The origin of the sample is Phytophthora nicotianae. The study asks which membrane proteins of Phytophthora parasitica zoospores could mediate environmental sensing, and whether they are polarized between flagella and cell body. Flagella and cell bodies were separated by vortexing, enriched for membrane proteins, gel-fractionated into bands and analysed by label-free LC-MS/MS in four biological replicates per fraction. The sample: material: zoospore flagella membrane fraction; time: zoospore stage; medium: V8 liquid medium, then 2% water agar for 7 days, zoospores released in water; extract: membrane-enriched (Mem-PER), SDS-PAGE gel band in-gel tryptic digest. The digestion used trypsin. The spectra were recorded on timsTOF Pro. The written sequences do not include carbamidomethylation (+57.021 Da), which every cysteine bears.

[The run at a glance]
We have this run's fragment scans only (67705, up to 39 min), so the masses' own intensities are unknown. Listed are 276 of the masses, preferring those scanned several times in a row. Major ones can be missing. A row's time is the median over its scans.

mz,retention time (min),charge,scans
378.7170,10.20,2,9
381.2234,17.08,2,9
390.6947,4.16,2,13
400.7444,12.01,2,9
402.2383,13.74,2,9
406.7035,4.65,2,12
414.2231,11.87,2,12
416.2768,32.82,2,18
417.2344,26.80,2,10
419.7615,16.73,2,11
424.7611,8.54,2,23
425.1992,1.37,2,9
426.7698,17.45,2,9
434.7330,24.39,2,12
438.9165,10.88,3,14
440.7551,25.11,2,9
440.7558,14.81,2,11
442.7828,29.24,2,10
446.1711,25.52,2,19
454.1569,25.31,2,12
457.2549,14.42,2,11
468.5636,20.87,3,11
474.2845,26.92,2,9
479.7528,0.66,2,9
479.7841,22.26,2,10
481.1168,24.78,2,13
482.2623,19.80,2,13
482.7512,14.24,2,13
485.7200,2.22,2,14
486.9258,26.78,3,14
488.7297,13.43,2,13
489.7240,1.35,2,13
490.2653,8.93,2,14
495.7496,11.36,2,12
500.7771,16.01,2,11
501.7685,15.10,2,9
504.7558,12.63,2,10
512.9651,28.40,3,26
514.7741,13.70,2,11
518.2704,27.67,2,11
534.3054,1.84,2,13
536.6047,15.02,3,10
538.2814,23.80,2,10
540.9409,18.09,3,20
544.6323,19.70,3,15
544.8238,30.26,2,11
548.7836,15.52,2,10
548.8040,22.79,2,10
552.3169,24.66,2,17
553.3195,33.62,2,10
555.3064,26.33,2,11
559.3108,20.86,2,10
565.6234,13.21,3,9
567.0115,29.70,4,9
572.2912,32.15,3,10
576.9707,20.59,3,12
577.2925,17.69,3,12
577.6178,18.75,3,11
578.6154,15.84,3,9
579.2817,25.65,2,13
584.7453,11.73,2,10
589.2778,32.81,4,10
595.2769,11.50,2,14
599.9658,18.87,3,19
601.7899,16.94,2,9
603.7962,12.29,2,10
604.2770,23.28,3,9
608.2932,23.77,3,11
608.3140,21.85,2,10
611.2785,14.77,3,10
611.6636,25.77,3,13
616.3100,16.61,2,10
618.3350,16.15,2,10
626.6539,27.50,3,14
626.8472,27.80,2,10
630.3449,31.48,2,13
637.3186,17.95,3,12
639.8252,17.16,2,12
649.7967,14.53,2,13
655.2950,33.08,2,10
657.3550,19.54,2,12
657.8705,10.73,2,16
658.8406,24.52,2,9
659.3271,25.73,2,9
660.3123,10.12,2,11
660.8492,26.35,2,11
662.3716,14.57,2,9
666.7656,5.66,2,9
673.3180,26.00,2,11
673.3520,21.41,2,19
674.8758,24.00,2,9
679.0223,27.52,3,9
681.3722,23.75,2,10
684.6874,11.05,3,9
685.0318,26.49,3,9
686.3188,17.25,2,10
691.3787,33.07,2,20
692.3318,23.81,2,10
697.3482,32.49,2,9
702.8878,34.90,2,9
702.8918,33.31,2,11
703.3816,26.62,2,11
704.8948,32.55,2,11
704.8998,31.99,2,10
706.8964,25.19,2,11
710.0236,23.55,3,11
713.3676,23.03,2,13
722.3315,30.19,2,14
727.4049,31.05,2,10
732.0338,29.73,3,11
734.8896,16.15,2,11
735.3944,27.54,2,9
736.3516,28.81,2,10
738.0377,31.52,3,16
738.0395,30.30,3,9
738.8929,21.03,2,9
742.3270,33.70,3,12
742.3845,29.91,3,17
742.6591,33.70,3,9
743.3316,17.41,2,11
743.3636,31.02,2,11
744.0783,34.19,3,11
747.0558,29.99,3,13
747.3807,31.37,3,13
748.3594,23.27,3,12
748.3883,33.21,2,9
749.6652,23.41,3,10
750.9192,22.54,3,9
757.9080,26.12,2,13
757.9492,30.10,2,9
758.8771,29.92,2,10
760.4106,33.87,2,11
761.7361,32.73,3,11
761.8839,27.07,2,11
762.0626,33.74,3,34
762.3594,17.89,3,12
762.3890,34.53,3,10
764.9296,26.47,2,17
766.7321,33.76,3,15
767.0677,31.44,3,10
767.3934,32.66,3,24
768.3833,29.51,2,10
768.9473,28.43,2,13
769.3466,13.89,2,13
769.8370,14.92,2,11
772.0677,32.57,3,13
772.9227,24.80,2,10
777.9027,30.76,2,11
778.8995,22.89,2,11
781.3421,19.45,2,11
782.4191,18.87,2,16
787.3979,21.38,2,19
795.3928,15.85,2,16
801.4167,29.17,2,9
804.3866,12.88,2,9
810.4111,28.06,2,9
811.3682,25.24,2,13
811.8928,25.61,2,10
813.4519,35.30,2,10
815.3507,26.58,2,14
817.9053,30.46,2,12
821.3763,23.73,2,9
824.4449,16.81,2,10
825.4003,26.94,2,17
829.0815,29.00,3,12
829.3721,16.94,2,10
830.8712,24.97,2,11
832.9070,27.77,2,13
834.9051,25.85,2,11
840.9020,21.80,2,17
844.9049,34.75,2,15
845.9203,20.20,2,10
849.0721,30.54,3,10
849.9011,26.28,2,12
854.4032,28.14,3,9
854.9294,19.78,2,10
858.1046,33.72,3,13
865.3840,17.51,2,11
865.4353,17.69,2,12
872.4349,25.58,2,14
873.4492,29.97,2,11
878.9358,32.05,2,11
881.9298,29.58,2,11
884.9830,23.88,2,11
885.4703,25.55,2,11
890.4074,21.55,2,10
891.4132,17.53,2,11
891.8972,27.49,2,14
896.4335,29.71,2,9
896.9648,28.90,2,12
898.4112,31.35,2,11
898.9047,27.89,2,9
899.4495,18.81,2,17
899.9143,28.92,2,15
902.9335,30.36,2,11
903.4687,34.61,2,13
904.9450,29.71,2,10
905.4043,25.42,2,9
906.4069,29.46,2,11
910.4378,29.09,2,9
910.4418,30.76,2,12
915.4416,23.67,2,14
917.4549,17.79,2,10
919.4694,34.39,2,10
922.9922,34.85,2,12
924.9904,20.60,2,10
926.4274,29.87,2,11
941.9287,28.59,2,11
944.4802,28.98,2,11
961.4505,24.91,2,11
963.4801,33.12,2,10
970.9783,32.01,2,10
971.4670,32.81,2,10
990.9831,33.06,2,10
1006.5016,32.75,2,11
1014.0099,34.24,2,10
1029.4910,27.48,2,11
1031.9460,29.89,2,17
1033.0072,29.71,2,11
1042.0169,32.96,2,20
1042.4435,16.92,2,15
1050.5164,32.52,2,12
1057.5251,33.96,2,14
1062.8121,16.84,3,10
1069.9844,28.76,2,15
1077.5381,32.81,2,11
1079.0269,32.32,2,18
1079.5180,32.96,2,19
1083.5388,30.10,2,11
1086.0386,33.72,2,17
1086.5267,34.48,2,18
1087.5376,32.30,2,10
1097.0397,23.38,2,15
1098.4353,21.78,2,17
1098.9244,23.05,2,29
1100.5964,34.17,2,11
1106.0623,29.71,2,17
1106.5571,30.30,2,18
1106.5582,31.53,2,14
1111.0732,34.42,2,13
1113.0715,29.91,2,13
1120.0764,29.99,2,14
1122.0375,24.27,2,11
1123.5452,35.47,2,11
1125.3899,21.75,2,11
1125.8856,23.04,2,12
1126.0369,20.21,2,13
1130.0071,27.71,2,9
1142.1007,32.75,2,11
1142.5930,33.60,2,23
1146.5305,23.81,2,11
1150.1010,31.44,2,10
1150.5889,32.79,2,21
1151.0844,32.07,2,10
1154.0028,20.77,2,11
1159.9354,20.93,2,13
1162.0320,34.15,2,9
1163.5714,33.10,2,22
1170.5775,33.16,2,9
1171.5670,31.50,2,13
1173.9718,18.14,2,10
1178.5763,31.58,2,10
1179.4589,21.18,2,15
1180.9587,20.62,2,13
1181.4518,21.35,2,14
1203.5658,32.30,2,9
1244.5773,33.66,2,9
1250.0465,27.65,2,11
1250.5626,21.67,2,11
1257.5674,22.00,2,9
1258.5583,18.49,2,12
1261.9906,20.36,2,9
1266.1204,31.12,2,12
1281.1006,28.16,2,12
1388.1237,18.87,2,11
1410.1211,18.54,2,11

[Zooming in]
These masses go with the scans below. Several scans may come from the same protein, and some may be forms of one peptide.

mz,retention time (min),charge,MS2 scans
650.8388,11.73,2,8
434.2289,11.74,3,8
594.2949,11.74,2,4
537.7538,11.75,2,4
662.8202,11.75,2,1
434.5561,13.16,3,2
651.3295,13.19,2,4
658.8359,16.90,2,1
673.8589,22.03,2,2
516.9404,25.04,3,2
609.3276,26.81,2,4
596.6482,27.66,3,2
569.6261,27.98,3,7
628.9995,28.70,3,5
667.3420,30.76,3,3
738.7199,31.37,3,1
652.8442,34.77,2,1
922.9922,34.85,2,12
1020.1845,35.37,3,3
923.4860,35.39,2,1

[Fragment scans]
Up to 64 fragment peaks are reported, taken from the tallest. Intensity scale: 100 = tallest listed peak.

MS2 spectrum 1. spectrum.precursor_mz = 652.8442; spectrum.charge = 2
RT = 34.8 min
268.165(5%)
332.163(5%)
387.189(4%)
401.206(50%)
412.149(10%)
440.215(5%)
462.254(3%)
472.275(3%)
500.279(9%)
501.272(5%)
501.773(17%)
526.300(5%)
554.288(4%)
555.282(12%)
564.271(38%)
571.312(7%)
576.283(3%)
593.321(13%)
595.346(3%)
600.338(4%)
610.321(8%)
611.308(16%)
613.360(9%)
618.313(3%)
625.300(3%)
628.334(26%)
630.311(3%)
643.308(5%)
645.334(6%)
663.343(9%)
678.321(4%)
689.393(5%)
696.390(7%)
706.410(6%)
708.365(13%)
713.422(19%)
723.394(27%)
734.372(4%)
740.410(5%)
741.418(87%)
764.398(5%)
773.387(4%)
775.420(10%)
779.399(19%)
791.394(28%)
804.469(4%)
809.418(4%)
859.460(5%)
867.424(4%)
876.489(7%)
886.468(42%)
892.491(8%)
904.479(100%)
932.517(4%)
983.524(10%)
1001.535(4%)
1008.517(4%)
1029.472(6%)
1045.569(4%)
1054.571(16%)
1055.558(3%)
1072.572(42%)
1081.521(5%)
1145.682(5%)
Fragment matches: [(401.21, "y4"), (564.27, "y5"), (734.37, "y7"), (571.31, "b5"), (628.33, "b6"), (741.42, "b7"), (904.48, "b8"), (1001.54, "b9"), (1072.57, "b10"), (440.22, "b4-H2O"), (554.29, "b5-NH3"), (610.32, "b6-H2O"), (611.31, "b6-NH3"), (886.47, "b8-H2O"), (983.52, "b9-H2O"), (1054.57, "b10-H2O"), (600.34, "a6"), (713.42, "a7"), (876.49, "a8"), (268.17, "PAV internal"), (332.16, "YPA internal"), (387.19, "SELG internal")]
Candidates, best first:
  QISELGIYPAVD (prob. 99%)
From: ATP synthase subunit beta (AM587_10013144, W2GK80)

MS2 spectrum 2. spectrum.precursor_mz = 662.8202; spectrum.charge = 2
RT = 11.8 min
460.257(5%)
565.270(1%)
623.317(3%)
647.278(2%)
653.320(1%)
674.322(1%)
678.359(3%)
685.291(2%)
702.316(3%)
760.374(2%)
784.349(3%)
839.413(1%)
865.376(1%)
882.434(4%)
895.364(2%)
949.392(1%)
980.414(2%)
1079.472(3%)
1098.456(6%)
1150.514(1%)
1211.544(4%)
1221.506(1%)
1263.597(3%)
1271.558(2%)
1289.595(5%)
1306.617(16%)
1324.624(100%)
Fragment matches: [(460.26, "y4"), (623.32, "y5"), (760.37, "y6"), (1098.46, "y9"), (1211.54, "y10"), (702.32, "b6"), (865.38, "b7"), (980.41, "b8"), (1079.47, "b9"), (1150.51, "b10"), (895.36, "y7-H2O"), (685.29, "b6-NH3"), (674.32, "a6"), (1324.62, "precursor")]
Candidates, best first:
  IIGQEHYDVAR + an aluminium ion in place of three protons (+23.958 Da) (site open) (prob. 90%)
From: ATP synthase subunit beta (AM587_10013144, W2GK80)

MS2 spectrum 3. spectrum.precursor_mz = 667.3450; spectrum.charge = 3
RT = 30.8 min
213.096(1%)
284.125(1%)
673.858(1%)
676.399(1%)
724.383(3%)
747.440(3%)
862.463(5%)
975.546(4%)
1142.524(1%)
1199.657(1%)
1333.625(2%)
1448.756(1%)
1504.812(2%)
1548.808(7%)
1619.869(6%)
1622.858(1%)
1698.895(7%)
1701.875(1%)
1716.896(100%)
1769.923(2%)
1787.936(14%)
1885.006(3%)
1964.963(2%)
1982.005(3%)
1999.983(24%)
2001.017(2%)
Fragment matches: [(676.40, "y6"), (747.44, "y7"), (862.46, "y8"), (975.55, "y9"), (1199.66, "y11"), (673.86, "y12++"), (724.38, "y13++"), (1548.81, "y14"), (1716.90, "y16"), (1787.94, "y17"), (1885.01, "y18"), (284.13, "b3"), (1698.90, "y16-H2O"), (1769.92, "y17-H2O")]
Candidates, best first:
  DPAPATTFSHLDATTVLSR (prob. 99%)
From: ATP synthase subunit beta (AM587_10013144, W2GK80)

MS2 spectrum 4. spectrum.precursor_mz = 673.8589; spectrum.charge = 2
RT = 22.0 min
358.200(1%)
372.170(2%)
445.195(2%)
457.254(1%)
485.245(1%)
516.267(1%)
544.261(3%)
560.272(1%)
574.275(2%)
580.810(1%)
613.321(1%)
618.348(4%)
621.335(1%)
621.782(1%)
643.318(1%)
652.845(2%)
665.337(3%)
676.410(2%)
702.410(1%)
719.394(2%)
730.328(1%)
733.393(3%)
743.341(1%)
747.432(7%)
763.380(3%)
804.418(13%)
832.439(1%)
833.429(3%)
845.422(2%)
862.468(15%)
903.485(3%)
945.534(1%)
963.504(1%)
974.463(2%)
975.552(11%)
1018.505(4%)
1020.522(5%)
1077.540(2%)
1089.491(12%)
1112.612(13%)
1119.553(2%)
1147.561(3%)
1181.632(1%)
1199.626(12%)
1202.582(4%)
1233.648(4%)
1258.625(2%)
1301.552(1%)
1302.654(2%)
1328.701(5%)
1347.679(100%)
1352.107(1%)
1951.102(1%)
Against scan 3, the neutral mass is about 653.31 Da lighter. Recurring here: scan 3's y6, y7, y8 and y9.
Fragment matches: [(676.41, "y6"), (747.43, "y7"), (862.47, "y8"), (975.55, "y9"), (1112.61, "y10"), (1199.63, "y11"), (372.17, "b3"), (485.25, "b4"), (845.42, "y8-NH3"), (1181.63, "y11-H2O"), (665.34, "precursor-NH3++")]
Candidates, best first:
  FSHLDATTVLSR (prob. 99%)
From: ATP synthase subunit beta (AM587_10013144, W2GK80)

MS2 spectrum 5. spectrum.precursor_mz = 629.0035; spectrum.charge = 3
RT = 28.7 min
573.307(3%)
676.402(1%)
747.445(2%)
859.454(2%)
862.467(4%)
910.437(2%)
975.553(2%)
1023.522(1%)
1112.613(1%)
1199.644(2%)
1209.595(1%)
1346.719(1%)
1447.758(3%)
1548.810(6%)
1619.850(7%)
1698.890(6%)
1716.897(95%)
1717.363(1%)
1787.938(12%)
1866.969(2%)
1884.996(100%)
Against scan 3, the neutral mass is about 115.02 Da lighter. Shared peaks include that scan's y6, y7, y8, y9, y11, y14, y16 and y17.
Fragment matches: [(676.40, "y6"), (747.45, "y7"), (862.47, "y8"), (975.55, "y9"), (1112.61, "y10"), (1199.64, "y11"), (1346.72, "y12"), (1447.76, "y13"), (1548.81, "y14"), (1619.85, "y15"), (1716.90, "y16"), (1787.94, "y17"), (1023.52, "b10"), (1209.60, "b12"), (1698.89, "y16-H2O"), (1885.00, "precursor")]
Candidates, best first:
  PAPATTFSHLDATTVLSR (prob. 99%)
From: ATP synthase subunit beta (AM587_10013144, W2GK80)

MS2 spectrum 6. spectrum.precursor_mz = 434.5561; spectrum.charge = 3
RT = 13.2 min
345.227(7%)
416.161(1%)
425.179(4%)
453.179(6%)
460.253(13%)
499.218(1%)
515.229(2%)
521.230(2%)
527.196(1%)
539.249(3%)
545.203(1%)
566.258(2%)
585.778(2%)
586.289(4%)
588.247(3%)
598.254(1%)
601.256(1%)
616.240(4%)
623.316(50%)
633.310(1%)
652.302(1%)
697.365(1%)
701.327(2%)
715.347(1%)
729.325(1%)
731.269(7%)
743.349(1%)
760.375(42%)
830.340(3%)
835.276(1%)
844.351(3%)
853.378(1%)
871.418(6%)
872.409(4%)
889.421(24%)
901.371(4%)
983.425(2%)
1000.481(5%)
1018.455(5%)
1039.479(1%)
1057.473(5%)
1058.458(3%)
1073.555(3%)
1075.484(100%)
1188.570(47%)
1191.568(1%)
Compared with scan 2, this peptide measures about 22.98 Da lighter. The peaks in common include that scan's y4, y5 and y6. Shifted by that mass: that scan's y9 to 1075.48, y10 to 1188.57.
Fragment matches: [(345.23, "y3"), (460.25, "y4"), (623.32, "y5"), (760.38, "y6"), (889.42, "y7"), (1018.46, "y8"), (1075.48, "y9"), (1188.57, "y10"), (743.35, "y6-NH3"), (871.42, "y7-H2O"), (1057.47, "y9-H2O"), (1058.46, "y9-NH3"), (585.78, "y10-H2O++"), (1039.48, "b9-NH3"), (416.16, "HYD internal"), (515.23, "HYDV internal"), (545.20, "EHYD internal")]
Candidates, best first:
  IIGQ[Deamidated]EHYDVAR (prob. 98%)
From: ATP synthase subunit beta (AM587_10013144, W2GK80)

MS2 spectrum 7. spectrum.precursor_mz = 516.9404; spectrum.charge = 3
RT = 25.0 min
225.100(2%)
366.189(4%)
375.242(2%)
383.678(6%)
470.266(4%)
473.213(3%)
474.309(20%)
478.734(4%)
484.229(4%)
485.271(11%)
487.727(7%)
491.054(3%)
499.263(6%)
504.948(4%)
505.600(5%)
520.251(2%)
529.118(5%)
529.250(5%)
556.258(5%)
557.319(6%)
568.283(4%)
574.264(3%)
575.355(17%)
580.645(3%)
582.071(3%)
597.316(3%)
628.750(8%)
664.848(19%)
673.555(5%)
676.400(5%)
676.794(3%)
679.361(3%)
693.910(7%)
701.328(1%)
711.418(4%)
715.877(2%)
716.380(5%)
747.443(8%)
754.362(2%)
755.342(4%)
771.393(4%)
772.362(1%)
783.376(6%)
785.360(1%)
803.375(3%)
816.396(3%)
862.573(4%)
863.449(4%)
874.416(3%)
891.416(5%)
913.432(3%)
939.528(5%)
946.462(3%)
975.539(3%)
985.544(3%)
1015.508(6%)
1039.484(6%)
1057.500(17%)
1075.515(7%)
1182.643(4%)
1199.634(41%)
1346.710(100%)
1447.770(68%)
Compared with scan 4, this peptide measures about 202.10 Da heavier. Shared peaks include that scan's y6, y7, y9 and y11. Shifted by that mass: that scan's b3 to 574.26 (b5 here).
Fragment matches: [(375.24, "y3"), (474.31, "y4"), (575.36, "y5"), (676.40, "y6"), (747.44, "y7"), (975.54, "y9"), (1199.63, "y11"), (1346.71, "y12"), (1447.77, "y13"), (574.26, "b5"), (487.73, "b9++"), (1075.52, "b10"), (664.85, "y12-H2O++"), (715.88, "y13-NH3++"), (556.26, "b5-H2O"), (478.73, "b9-H2O++"), (1057.50, "b10-H2O"), (529.25, "b10-H2O++"), (225.10, "SH internal"), (473.21, "TFSH internal")]
Candidates, best first:
  TTFSHLDATTVLSR (prob. 99%)
From: ATP synthase subunit beta (AM587_10013144, W2GK80)

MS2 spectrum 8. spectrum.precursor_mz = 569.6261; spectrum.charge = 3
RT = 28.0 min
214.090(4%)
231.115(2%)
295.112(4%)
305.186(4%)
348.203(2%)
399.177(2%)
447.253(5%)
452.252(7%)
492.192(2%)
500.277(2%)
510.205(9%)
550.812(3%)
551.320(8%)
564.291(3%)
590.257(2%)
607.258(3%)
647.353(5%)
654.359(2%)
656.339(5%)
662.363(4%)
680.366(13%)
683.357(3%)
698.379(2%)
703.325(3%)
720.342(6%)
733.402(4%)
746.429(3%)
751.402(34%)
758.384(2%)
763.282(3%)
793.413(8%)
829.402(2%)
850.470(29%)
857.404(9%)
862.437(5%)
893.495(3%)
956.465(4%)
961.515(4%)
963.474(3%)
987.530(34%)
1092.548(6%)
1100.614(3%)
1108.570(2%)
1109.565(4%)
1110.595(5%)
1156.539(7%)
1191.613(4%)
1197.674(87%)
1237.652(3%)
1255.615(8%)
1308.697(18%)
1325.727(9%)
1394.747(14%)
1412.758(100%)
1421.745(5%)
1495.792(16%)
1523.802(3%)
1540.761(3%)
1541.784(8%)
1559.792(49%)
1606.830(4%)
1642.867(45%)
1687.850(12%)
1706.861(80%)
Fragment matches: [(305.19, "y3"), (452.25, "y4"), (551.32, "y5"), (680.37, "y6"), (751.40, "y7"), (850.47, "y8"), (987.53, "y9"), (1100.61, "y10"), (550.81, "y10++"), (1197.67, "y11"), (1325.73, "y12"), (1412.76, "y13"), (1559.79, "y14"), (295.11, "b2"), (510.21, "b4"), (607.26, "b5"), (720.34, "b6"), (857.40, "b7"), (956.47, "b8"), (1156.54, "b10"), (1255.62, "b11"), (1308.70, "y12-NH3"), (654.36, "y12-H2O++"), (1394.75, "y13-H2O"), (698.38, "y13-NH3++"), (1495.79, "y14-CH4SO"), (1541.78, "y14-H2O"), (231.12, "b2-CH4SO"), (492.19, "b4-H2O"), (656.34, "b6-CH4SO"), (1092.55, "b10-CH4SO"), (1191.61, "b11-CH4SO"), (829.40, "a7"), (1706.86, "precursor"), (348.20, "PLH internal"), (647.35, "PLHVAE internal")]
Candidates, best first:
  FM[Oxidation]SQPLHVAEVFTGK (prob. 99%)
From: ATP synthase subunit beta (AM587_10013144, W2GK80)

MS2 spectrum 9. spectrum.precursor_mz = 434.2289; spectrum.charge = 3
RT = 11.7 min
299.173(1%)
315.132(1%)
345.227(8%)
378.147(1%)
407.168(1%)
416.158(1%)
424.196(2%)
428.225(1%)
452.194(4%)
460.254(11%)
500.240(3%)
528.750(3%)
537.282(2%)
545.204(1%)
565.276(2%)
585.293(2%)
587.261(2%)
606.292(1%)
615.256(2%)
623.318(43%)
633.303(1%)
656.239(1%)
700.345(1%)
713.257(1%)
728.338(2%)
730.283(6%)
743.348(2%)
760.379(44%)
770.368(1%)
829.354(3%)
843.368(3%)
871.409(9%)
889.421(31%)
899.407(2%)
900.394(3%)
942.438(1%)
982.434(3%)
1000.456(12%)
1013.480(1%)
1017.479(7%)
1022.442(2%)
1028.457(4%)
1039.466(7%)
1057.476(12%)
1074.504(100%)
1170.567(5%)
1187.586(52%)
Against scan 6, the neutral mass is about 0.98 Da lighter. Shared peaks include that scan's y3, y4, y5, y6 and y7. Shifted by that mass: scan 6's y8 to 1017.48, y9 to 1074.50, y10 to 1187.59.
Fragment matches: [(345.23, "y3"), (460.25, "y4"), (623.32, "y5"), (760.38, "y6"), (889.42, "y7"), (1017.48, "y8"), (1074.50, "y9"), (1187.59, "y10"), (606.29, "y5-NH3"), (743.35, "y6-NH3"), (871.41, "y7-H2O"), (1000.46, "y8-NH3"), (500.24, "y8-H2O++"), (1057.48, "y9-NH3"), (528.75, "y9-H2O++"), (1170.57, "y10-NH3"), (585.29, "y10-H2O++"), (428.23, "precursor-H2O+++"), (299.17, "IGQ internal"), (315.13, "GQE internal"), (416.16, "HYD internal"), (452.19, "GQEH internal"), (545.20, "EHYD internal")]
Candidates, best first:
  IIGQEHYDVAR (prob. 99%)
From: ATP synthase subunit beta (AM587_10013144, W2GK80)

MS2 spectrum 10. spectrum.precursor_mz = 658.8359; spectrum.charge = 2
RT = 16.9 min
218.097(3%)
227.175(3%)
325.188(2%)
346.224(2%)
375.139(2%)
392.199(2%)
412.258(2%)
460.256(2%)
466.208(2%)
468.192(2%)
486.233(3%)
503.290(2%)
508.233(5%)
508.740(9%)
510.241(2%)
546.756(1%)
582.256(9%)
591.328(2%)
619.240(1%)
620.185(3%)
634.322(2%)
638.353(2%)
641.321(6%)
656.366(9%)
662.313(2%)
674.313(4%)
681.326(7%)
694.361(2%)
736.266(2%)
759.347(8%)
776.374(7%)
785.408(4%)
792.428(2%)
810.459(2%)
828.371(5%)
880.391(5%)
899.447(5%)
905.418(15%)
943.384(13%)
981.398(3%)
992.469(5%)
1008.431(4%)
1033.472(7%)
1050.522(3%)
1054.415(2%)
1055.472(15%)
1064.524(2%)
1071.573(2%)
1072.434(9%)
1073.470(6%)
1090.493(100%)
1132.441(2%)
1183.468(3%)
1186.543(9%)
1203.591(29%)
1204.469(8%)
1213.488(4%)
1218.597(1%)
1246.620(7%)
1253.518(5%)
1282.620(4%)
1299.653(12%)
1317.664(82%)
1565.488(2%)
Against scan 9, the neutral mass is about 15.99 Da heavier. Recurring here: that scan's y4. Moved by the same mass: scan 9's y6 to 776.37, y7 to 905.42, y8 to 1033.47, y9 to 1090.49, y10 to 1203.59.
Fragment matches: [(460.26, "y4"), (776.37, "y6"), (905.42, "y7"), (1033.47, "y8"), (1090.49, "y9"), (1203.59, "y10"), (227.18, "b2"), (412.26, "b4"), (694.36, "b6"), (759.35, "y6-NH3"), (508.23, "y8-H2O++"), (1073.47, "y9-NH3"), (1186.54, "y10-NH3")]
Candidates, best first:
  IIGQEH[Oxidation]YDVAR (prob. 90%)
From: ATP synthase subunit beta (AM587_10013144, W2GK80)

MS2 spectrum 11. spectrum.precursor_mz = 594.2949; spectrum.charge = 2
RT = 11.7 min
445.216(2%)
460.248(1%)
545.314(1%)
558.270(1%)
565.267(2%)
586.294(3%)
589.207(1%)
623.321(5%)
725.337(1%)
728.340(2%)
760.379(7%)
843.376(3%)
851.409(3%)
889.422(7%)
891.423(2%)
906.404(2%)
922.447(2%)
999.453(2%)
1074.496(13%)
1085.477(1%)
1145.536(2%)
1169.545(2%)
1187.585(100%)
Compared with scan 9, this peptide measures about 113.09 Da lighter. Shared peaks include that scan's y4, y5, y6, y7 and y9.
Fragment matches: [(460.25, "y4"), (623.32, "y5"), (760.38, "y6"), (889.42, "y7"), (445.22, "y7++"), (1074.50, "y9"), (565.27, "b5"), (728.34, "b6"), (843.38, "b7"), (999.45, "y8-H2O"), (1187.59, "precursor")]
Candidates, best first:
  IGQEHYDVAR (prob. 99%)
From: ATP synthase subunit beta (AM587_10013144, W2GK80)

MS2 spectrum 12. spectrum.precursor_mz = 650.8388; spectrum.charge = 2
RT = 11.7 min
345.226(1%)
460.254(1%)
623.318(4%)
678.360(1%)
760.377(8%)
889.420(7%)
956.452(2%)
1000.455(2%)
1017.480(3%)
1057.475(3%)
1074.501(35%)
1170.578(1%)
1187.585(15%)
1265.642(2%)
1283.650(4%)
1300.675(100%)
Same neutral mass as scan 9, at another charge and at about the same time. Shared peaks include scan 9's y3, y4, y5, y6, y7, y8, y9 and y10.
Fragment matches: [(345.23, "y3"), (460.25, "y4"), (623.32, "y5"), (760.38, "y6"), (889.42, "y7"), (1017.48, "y8"), (1074.50, "y9"), (1187.59, "y10"), (678.36, "b6"), (956.45, "b8"), (1000.46, "y8-NH3"), (1057.48, "y9-NH3"), (1300.68, "precursor")]
Candidates, best first:
  IIGQEHYDVAR (prob. 99%)
From: ATP synthase subunit beta (AM587_10013144, W2GK80)

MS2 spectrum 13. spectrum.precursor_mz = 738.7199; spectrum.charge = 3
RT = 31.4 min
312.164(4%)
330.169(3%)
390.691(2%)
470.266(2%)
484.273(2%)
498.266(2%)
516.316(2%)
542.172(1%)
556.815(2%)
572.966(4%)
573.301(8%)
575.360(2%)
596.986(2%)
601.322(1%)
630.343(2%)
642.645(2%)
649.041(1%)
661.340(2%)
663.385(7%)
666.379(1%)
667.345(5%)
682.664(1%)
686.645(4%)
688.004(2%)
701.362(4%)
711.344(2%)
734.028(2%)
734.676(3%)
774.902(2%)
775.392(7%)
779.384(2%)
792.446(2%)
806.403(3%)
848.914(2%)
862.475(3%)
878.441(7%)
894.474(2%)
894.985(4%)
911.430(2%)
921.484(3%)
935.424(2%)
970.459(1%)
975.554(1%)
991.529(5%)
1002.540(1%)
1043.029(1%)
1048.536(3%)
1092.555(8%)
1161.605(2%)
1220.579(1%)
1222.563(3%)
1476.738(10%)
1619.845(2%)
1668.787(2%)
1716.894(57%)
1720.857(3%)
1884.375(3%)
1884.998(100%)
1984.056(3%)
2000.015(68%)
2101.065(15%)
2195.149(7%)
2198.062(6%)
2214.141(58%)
Relative to scan 3, this peptide measures about 214.12 Da heavier. The peaks in common include scan 3's y8, y9, y16 and y18.
Fragment matches: [(575.36, "y5"), (862.48, "y8"), (975.55, "y9"), (556.82, "y10++"), (774.90, "y14++"), (1619.85, "y15"), (1716.89, "y16"), (894.47, "y17++"), (1885.00, "y18"), (2000.02, "y19"), (667.35, "y19+++"), (2101.07, "y20"), (330.17, "b3"), (498.27, "b5"), (991.53, "y19-H2O++"), (470.27, "a5")]
Candidates, best first:
  LTDPAPATTFSHLDATTVLSR (prob. 99%)
From: ATP synthase subunit beta (AM587_10013144, W2GK80)

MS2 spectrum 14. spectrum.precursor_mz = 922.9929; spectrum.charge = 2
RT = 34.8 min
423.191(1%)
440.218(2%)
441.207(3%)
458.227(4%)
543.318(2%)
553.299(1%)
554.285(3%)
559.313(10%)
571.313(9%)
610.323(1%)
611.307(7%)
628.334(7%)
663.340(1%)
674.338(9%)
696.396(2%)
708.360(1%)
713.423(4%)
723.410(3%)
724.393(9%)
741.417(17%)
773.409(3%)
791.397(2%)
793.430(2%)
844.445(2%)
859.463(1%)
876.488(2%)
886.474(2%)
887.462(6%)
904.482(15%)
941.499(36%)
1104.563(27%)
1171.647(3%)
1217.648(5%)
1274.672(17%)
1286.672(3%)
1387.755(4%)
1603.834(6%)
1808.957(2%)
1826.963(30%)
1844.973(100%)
Compared with scan 1, the neutral mass is about 540.30 Da heavier. The peaks in common include that scan's b5, b6, b7 and b8. Shifted by that mass: scan 1's y4 to 941.50 (y9 here), y5 to 1104.56 (y10 here), y7 to 1274.67 (y12 here).
Fragment matches: [(559.31, "y5"), (674.34, "y6"), (773.41, "y7"), (844.45, "y8"), (941.50, "y9"), (1104.56, "y10"), (1217.65, "y11"), (1274.67, "y12"), (1387.76, "y13"), (1603.83, "y15"), (458.23, "b4"), (571.31, "b5"), (628.33, "b6"), (741.42, "b7"), (904.48, "b8"), (1171.65, "b11"), (1286.67, "b12"), (440.22, "b4-H2O"), (553.30, "b5-H2O"), (554.29, "b5-NH3"), (610.32, "b6-H2O"), (611.31, "b6-NH3"), (723.41, "b7-H2O"), (724.39, "b7-NH3"), (886.47, "b8-H2O"), (887.46, "b8-NH3"), (543.32, "a5"), (713.42, "a7"), (876.49, "a8"), (1844.97, "precursor")]
Candidates, best first:
  QISELGIYPAVDPLDSK (prob. 99%)
From: ATP synthase subunit beta (AM587_10013144, W2GK80)

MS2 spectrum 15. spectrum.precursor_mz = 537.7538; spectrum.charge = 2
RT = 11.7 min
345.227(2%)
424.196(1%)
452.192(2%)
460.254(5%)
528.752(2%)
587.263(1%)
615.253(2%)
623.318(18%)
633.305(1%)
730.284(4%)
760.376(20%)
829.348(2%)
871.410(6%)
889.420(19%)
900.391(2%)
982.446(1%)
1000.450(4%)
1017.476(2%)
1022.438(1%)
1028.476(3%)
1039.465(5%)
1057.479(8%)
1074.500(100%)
Compared with scan 11, this peptide measures about 113.08 Da lighter. Shared peaks include that scan's y4, y5, y6 and y7. Shifted by that mass: scan 11's b5 to 452.19 (b4 here), b6 to 615.25 (b5 here), b7 to 730.28 (b6 here).
Fragment matches: [(345.23, "y3"), (460.25, "y4"), (623.32, "y5"), (760.38, "y6"), (889.42, "y7"), (1017.48, "y8"), (452.19, "b4"), (615.25, "b5"), (730.28, "b6"), (829.35, "b7"), (900.39, "b8"), (871.41, "y7-H2O"), (1000.45, "y8-NH3"), (424.20, "a4"), (587.26, "a5"), (528.75, "precursor-H2O++"), (1074.50, "precursor")]
Candidates, best first:
  GQEHYDVAR (prob. 99%)
From: ATP synthase subunit beta (AM587_10013144, W2GK80)

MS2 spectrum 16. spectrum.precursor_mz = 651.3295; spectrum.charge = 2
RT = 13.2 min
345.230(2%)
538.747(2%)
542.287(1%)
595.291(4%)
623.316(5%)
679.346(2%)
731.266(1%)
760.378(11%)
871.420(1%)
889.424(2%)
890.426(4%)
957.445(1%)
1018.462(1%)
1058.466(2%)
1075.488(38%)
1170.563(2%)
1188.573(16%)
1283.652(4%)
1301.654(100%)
Same neutral mass as scan 6, in a different charge state and at about the same time. The peaks in common include that scan's y3, y5, y6, y7, y8, y9 and y10.
Fragment matches: [(345.23, "y3"), (623.32, "y5"), (760.38, "y6"), (889.42, "y7"), (1018.46, "y8"), (1075.49, "y9"), (1188.57, "y10"), (542.29, "b5"), (679.35, "b6"), (957.45, "b8"), (871.42, "y7-H2O"), (1058.47, "y9-NH3"), (1170.56, "y10-H2O"), (1301.65, "precursor")]
Candidates, best first:
  IIGQ[Deamidated]EHYDVAR (prob. 99%)
From: ATP synthase subunit beta (AM587_10013144, W2GK80)

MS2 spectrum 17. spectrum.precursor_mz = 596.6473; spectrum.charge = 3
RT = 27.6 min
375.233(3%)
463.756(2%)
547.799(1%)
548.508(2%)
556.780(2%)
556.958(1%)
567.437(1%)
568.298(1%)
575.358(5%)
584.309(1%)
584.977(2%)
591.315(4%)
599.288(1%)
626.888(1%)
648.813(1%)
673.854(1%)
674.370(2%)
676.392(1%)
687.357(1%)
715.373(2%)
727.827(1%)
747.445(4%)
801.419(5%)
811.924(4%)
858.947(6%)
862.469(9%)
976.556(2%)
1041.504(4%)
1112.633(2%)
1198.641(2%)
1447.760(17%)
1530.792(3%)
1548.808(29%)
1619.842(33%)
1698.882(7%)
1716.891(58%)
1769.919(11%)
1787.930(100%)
Relative to scan 5, this peptide measures about 97.07 Da lighter. Recurring here: scan 5's y6, y7, y8, y13, y14, y15 and y16.
Fragment matches: [(375.23, "y3"), (575.36, "y5"), (676.39, "y6"), (747.45, "y7"), (862.47, "y8"), (673.85, "y12++"), (1447.76, "y13"), (1548.81, "y14"), (1619.84, "y15"), (1716.89, "y16"), (858.95, "y16++"), (1041.50, "b10"), (556.78, "b11++"), (547.80, "y10-H2O++"), (591.32, "y11-H2O++"), (715.37, "y13-H2O++"), (1530.79, "y14-H2O"), (801.42, "y15-H2O++"), (1698.88, "y16-H2O"), (648.81, "b13-H2O++"), (1787.93, "precursor")]
Candidates, best first:
  APATTFSHLDATTVLSR (prob. 99%)
From: ATP synthase subunit beta (AM587_10013144, W2GK80)

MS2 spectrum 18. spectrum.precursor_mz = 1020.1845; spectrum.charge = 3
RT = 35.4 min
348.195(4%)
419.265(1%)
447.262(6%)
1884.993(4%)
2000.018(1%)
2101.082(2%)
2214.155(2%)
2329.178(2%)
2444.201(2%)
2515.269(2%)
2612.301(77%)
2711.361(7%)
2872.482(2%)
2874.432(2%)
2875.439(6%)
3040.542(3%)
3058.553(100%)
Relative to scan 13, this peptide measures about 844.39 Da heavier. Recurring here: that scan's y18, y19 and y20.
Fragment matches: [(1884.99, "y18"), (2000.02, "y19"), (2101.08, "y20"), (2214.16, "y21"), (2329.18, "y22"), (2444.20, "y23"), (2515.27, "y24"), (2612.30, "y25"), (2711.36, "y26"), (2874.43, "y27"), (348.20, "b3"), (447.26, "b4"), (419.27, "a4"), (3058.55, "precursor")]
Candidates, best first:
  AIYVPADDLTDPAPATTFSHLDATTVLSR (prob. 90%)
From: ATP synthase subunit beta (AM587_10013144, W2GK80)

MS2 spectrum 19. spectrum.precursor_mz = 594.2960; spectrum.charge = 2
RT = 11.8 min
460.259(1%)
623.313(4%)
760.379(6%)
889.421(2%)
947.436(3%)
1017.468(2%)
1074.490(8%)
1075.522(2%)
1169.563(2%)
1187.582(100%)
Same precursor as scan 11 and at about the same time. The peaks in common include that scan's y4, y5, y6, y7 and y9.
Fragment matches: [(460.26, "y4"), (623.31, "y5"), (760.38, "y6"), (889.42, "y7"), (1017.47, "y8"), (1074.49, "y9"), (1187.58, "precursor")]
Candidates, best first:
  IGQEHYDVAR (prob. 99%)
From: ATP synthase subunit beta (AM587_10013144, W2GK80)

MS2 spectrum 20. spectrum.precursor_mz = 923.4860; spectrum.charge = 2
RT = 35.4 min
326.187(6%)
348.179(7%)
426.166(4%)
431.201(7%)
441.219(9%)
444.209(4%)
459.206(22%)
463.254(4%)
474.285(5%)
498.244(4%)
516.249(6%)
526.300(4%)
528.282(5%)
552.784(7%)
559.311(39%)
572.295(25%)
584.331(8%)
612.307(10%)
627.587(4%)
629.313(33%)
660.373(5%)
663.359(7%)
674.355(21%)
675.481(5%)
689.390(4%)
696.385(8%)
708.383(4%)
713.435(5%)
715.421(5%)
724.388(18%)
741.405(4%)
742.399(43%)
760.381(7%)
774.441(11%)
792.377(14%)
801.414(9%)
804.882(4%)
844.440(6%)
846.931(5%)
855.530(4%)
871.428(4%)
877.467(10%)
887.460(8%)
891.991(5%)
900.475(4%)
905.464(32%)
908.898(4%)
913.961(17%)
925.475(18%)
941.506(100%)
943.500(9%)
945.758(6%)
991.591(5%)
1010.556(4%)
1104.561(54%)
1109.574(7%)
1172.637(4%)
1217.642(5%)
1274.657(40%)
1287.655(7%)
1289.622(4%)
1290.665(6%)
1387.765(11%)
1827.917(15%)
Against scan 14, the neutral mass is about 0.99 Da heavier. Recurring here: scan 14's y5, y8, y9, y10, y11, y12 and y13. Moved by the same mass: scan 14's b4 to 459.21, b5 to 572.30, b6 to 629.31, b7 to 742.40, b8 to 905.46.
Fragment matches: [(559.31, "y5"), (844.44, "y8"), (941.51, "y9"), (1104.56, "y10"), (552.78, "y10++"), (1217.64, "y11"), (1274.66, "y12"), (1387.77, "y13"), (459.21, "b4"), (572.30, "b5"), (629.31, "b6"), (742.40, "b7"), (905.46, "b8"), (1172.64, "b11"), (1287.66, "b12"), (724.39, "b7-H2O"), (887.46, "b8-H2O"), (877.47, "a8")]
Candidates, best first:
  Q[Deamidated]ISELGIYPAVDPLDSK (prob. 98%)
From: ATP synthase subunit beta (AM587_10013144, W2GK80)

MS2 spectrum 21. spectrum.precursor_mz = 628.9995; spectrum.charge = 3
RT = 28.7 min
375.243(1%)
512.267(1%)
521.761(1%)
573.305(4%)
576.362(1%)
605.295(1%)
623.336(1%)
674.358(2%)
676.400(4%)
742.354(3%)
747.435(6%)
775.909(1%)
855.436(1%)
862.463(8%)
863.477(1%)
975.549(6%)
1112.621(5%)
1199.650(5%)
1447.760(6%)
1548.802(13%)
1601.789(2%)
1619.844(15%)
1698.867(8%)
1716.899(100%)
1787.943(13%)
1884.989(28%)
The same precursor as scan 5 and at about the same time. The peaks in common include that scan's y9, y10, y11, y13, y14, y15, y16 and y17.
Fragment matches: [(676.40, "y6"), (747.44, "y7"), (862.46, "y8"), (975.55, "y9"), (1112.62, "y10"), (1199.65, "y11"), (1447.76, "y13"), (1548.80, "y14"), (1619.84, "y15"), (1716.90, "y16"), (1787.94, "y17"), (512.27, "b10++"), (605.30, "b12++"), (1698.87, "y16-H2O"), (1884.99, "precursor")]
Candidates, best first:
  PAPATTFSHLDATTVLSR (prob. 99%)
From: ATP synthase subunit beta (AM587_10013144, W2GK80)

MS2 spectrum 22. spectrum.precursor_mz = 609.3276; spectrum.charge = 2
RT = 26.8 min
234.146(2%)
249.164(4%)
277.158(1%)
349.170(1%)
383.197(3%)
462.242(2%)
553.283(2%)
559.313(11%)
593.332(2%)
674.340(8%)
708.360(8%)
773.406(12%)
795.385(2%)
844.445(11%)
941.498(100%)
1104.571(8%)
Relative to scan 14, the neutral mass is about 627.33 Da lighter. Recurring here: scan 14's y5, y6, y7, y8, y9 and y10. Moved by the same mass: that scan's b8 to 277.16 (b2 here).
Fragment matches: [(234.15, "y2"), (349.17, "y3"), (559.31, "y5"), (674.34, "y6"), (773.41, "y7"), (844.45, "y8"), (941.50, "y9"), (1104.57, "y10"), (277.16, "b2"), (462.24, "y9-H2O++"), (249.16, "a2"), (383.20, "PAVD internal"), (593.33, "PAVDPL internal")]
Candidates, best first:
  IYPAVDPLDSK (prob. 99%)
From: ATP synthase subunit beta (AM587_10013144, W2GK80)

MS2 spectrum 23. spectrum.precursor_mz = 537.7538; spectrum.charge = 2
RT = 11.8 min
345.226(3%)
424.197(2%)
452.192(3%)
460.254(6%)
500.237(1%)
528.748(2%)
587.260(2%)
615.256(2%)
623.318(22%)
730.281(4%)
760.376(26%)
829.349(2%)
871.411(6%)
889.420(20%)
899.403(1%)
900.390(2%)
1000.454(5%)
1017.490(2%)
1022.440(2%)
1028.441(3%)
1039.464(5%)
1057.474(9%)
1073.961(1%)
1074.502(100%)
The same precursor as scan 15 and at about the same time. Recurring here: scan 15's b6, b7, b8, y3, y4, y5, y6 and y7.
Fragment matches: [(345.23, "y3"), (460.25, "y4"), (623.32, "y5"), (760.38, "y6"), (889.42, "y7"), (452.19, "b4"), (615.26, "b5"), (730.28, "b6"), (829.35, "b7"), (900.39, "b8"), (871.41, "y7-H2O"), (1000.45, "y8-NH3"), (500.24, "y8-H2O++"), (424.20, "a4"), (587.26, "a5"), (528.75, "precursor-H2O++"), (1074.50, "precursor")]
Candidates, best first:
  GQEHYDVAR (prob. 99%)
From: ATP synthase subunit beta (AM587_10013144, W2GK80)

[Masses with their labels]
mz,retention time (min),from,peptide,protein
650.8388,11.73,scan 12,IIGQEHYDVAR,ATP synthase subunit beta (W2GK80)
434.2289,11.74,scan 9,IIGQEHYDVAR,ATP synthase subunit beta (W2GK80)
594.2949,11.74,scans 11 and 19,IGQEHYDVAR,ATP synthase subunit beta (W2GK80)
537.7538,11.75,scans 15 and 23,GQEHYDVAR,ATP synthase subunit beta (W2GK80)
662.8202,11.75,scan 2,"IIGQEHYDVAR plus an aluminium ion in place of three protons (+23.958 Da), site not determined",ATP synthase subunit beta (W2GK80)
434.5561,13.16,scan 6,IIGQ[Deamidated]EHYDVAR,ATP synthase subunit beta (W2GK80)
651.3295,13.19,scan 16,IIGQ[Deamidated]EHYDVAR,ATP synthase subunit beta (W2GK80)
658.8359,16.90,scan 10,IIGQEH[Oxidation]YDVAR,ATP synthase subunit beta (W2GK80)
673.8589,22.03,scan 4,FSHLDATTVLSR,ATP synthase subunit beta (W2GK80)
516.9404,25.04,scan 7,TTFSHLDATTVLSR,ATP synthase subunit beta (W2GK80)
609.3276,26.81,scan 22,IYPAVDPLDSK,ATP synthase subunit beta (W2GK80)
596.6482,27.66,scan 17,APATTFSHLDATTVLSR,ATP synthase subunit beta (W2GK80)
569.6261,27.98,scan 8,FM[Oxidation]SQPLHVAEVFTGK,ATP synthase subunit beta (W2GK80)
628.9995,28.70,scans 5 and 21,PAPATTFSHLDATTVLSR,ATP synthase subunit beta (W2GK80)
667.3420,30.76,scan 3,DPAPATTFSHLDATTVLSR,ATP synthase subunit beta (W2GK80)
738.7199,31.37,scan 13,LTDPAPATTFSHLDATTVLSR,ATP synthase subunit beta (W2GK80)
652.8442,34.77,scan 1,QISELGIYPAVD,ATP synthase subunit beta (W2GK80)
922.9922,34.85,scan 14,QISELGIYPAVDPLDSK,ATP synthase subunit beta (W2GK80)
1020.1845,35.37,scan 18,AIYVPADDLTDPAPATTFSHLDATTVLSR,ATP synthase subunit beta (W2GK80)
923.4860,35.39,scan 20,Q[Deamidated]ISELGIYPAVDPLDSK,ATP synthase subunit beta (W2GK80)

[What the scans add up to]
- Scans 1, 2, 3, 4, 5, 6, 7, 8, 9, 10, 11, 12, 13, 14, 15, 16, 17, 18, 19, 20, 21, 22 and 23: 14 peptides of ATP synthase subunit beta (AM587_10013144, W2GK80). These scans cover residues 331-376, 384-394 and 435-449 of its 501 residues.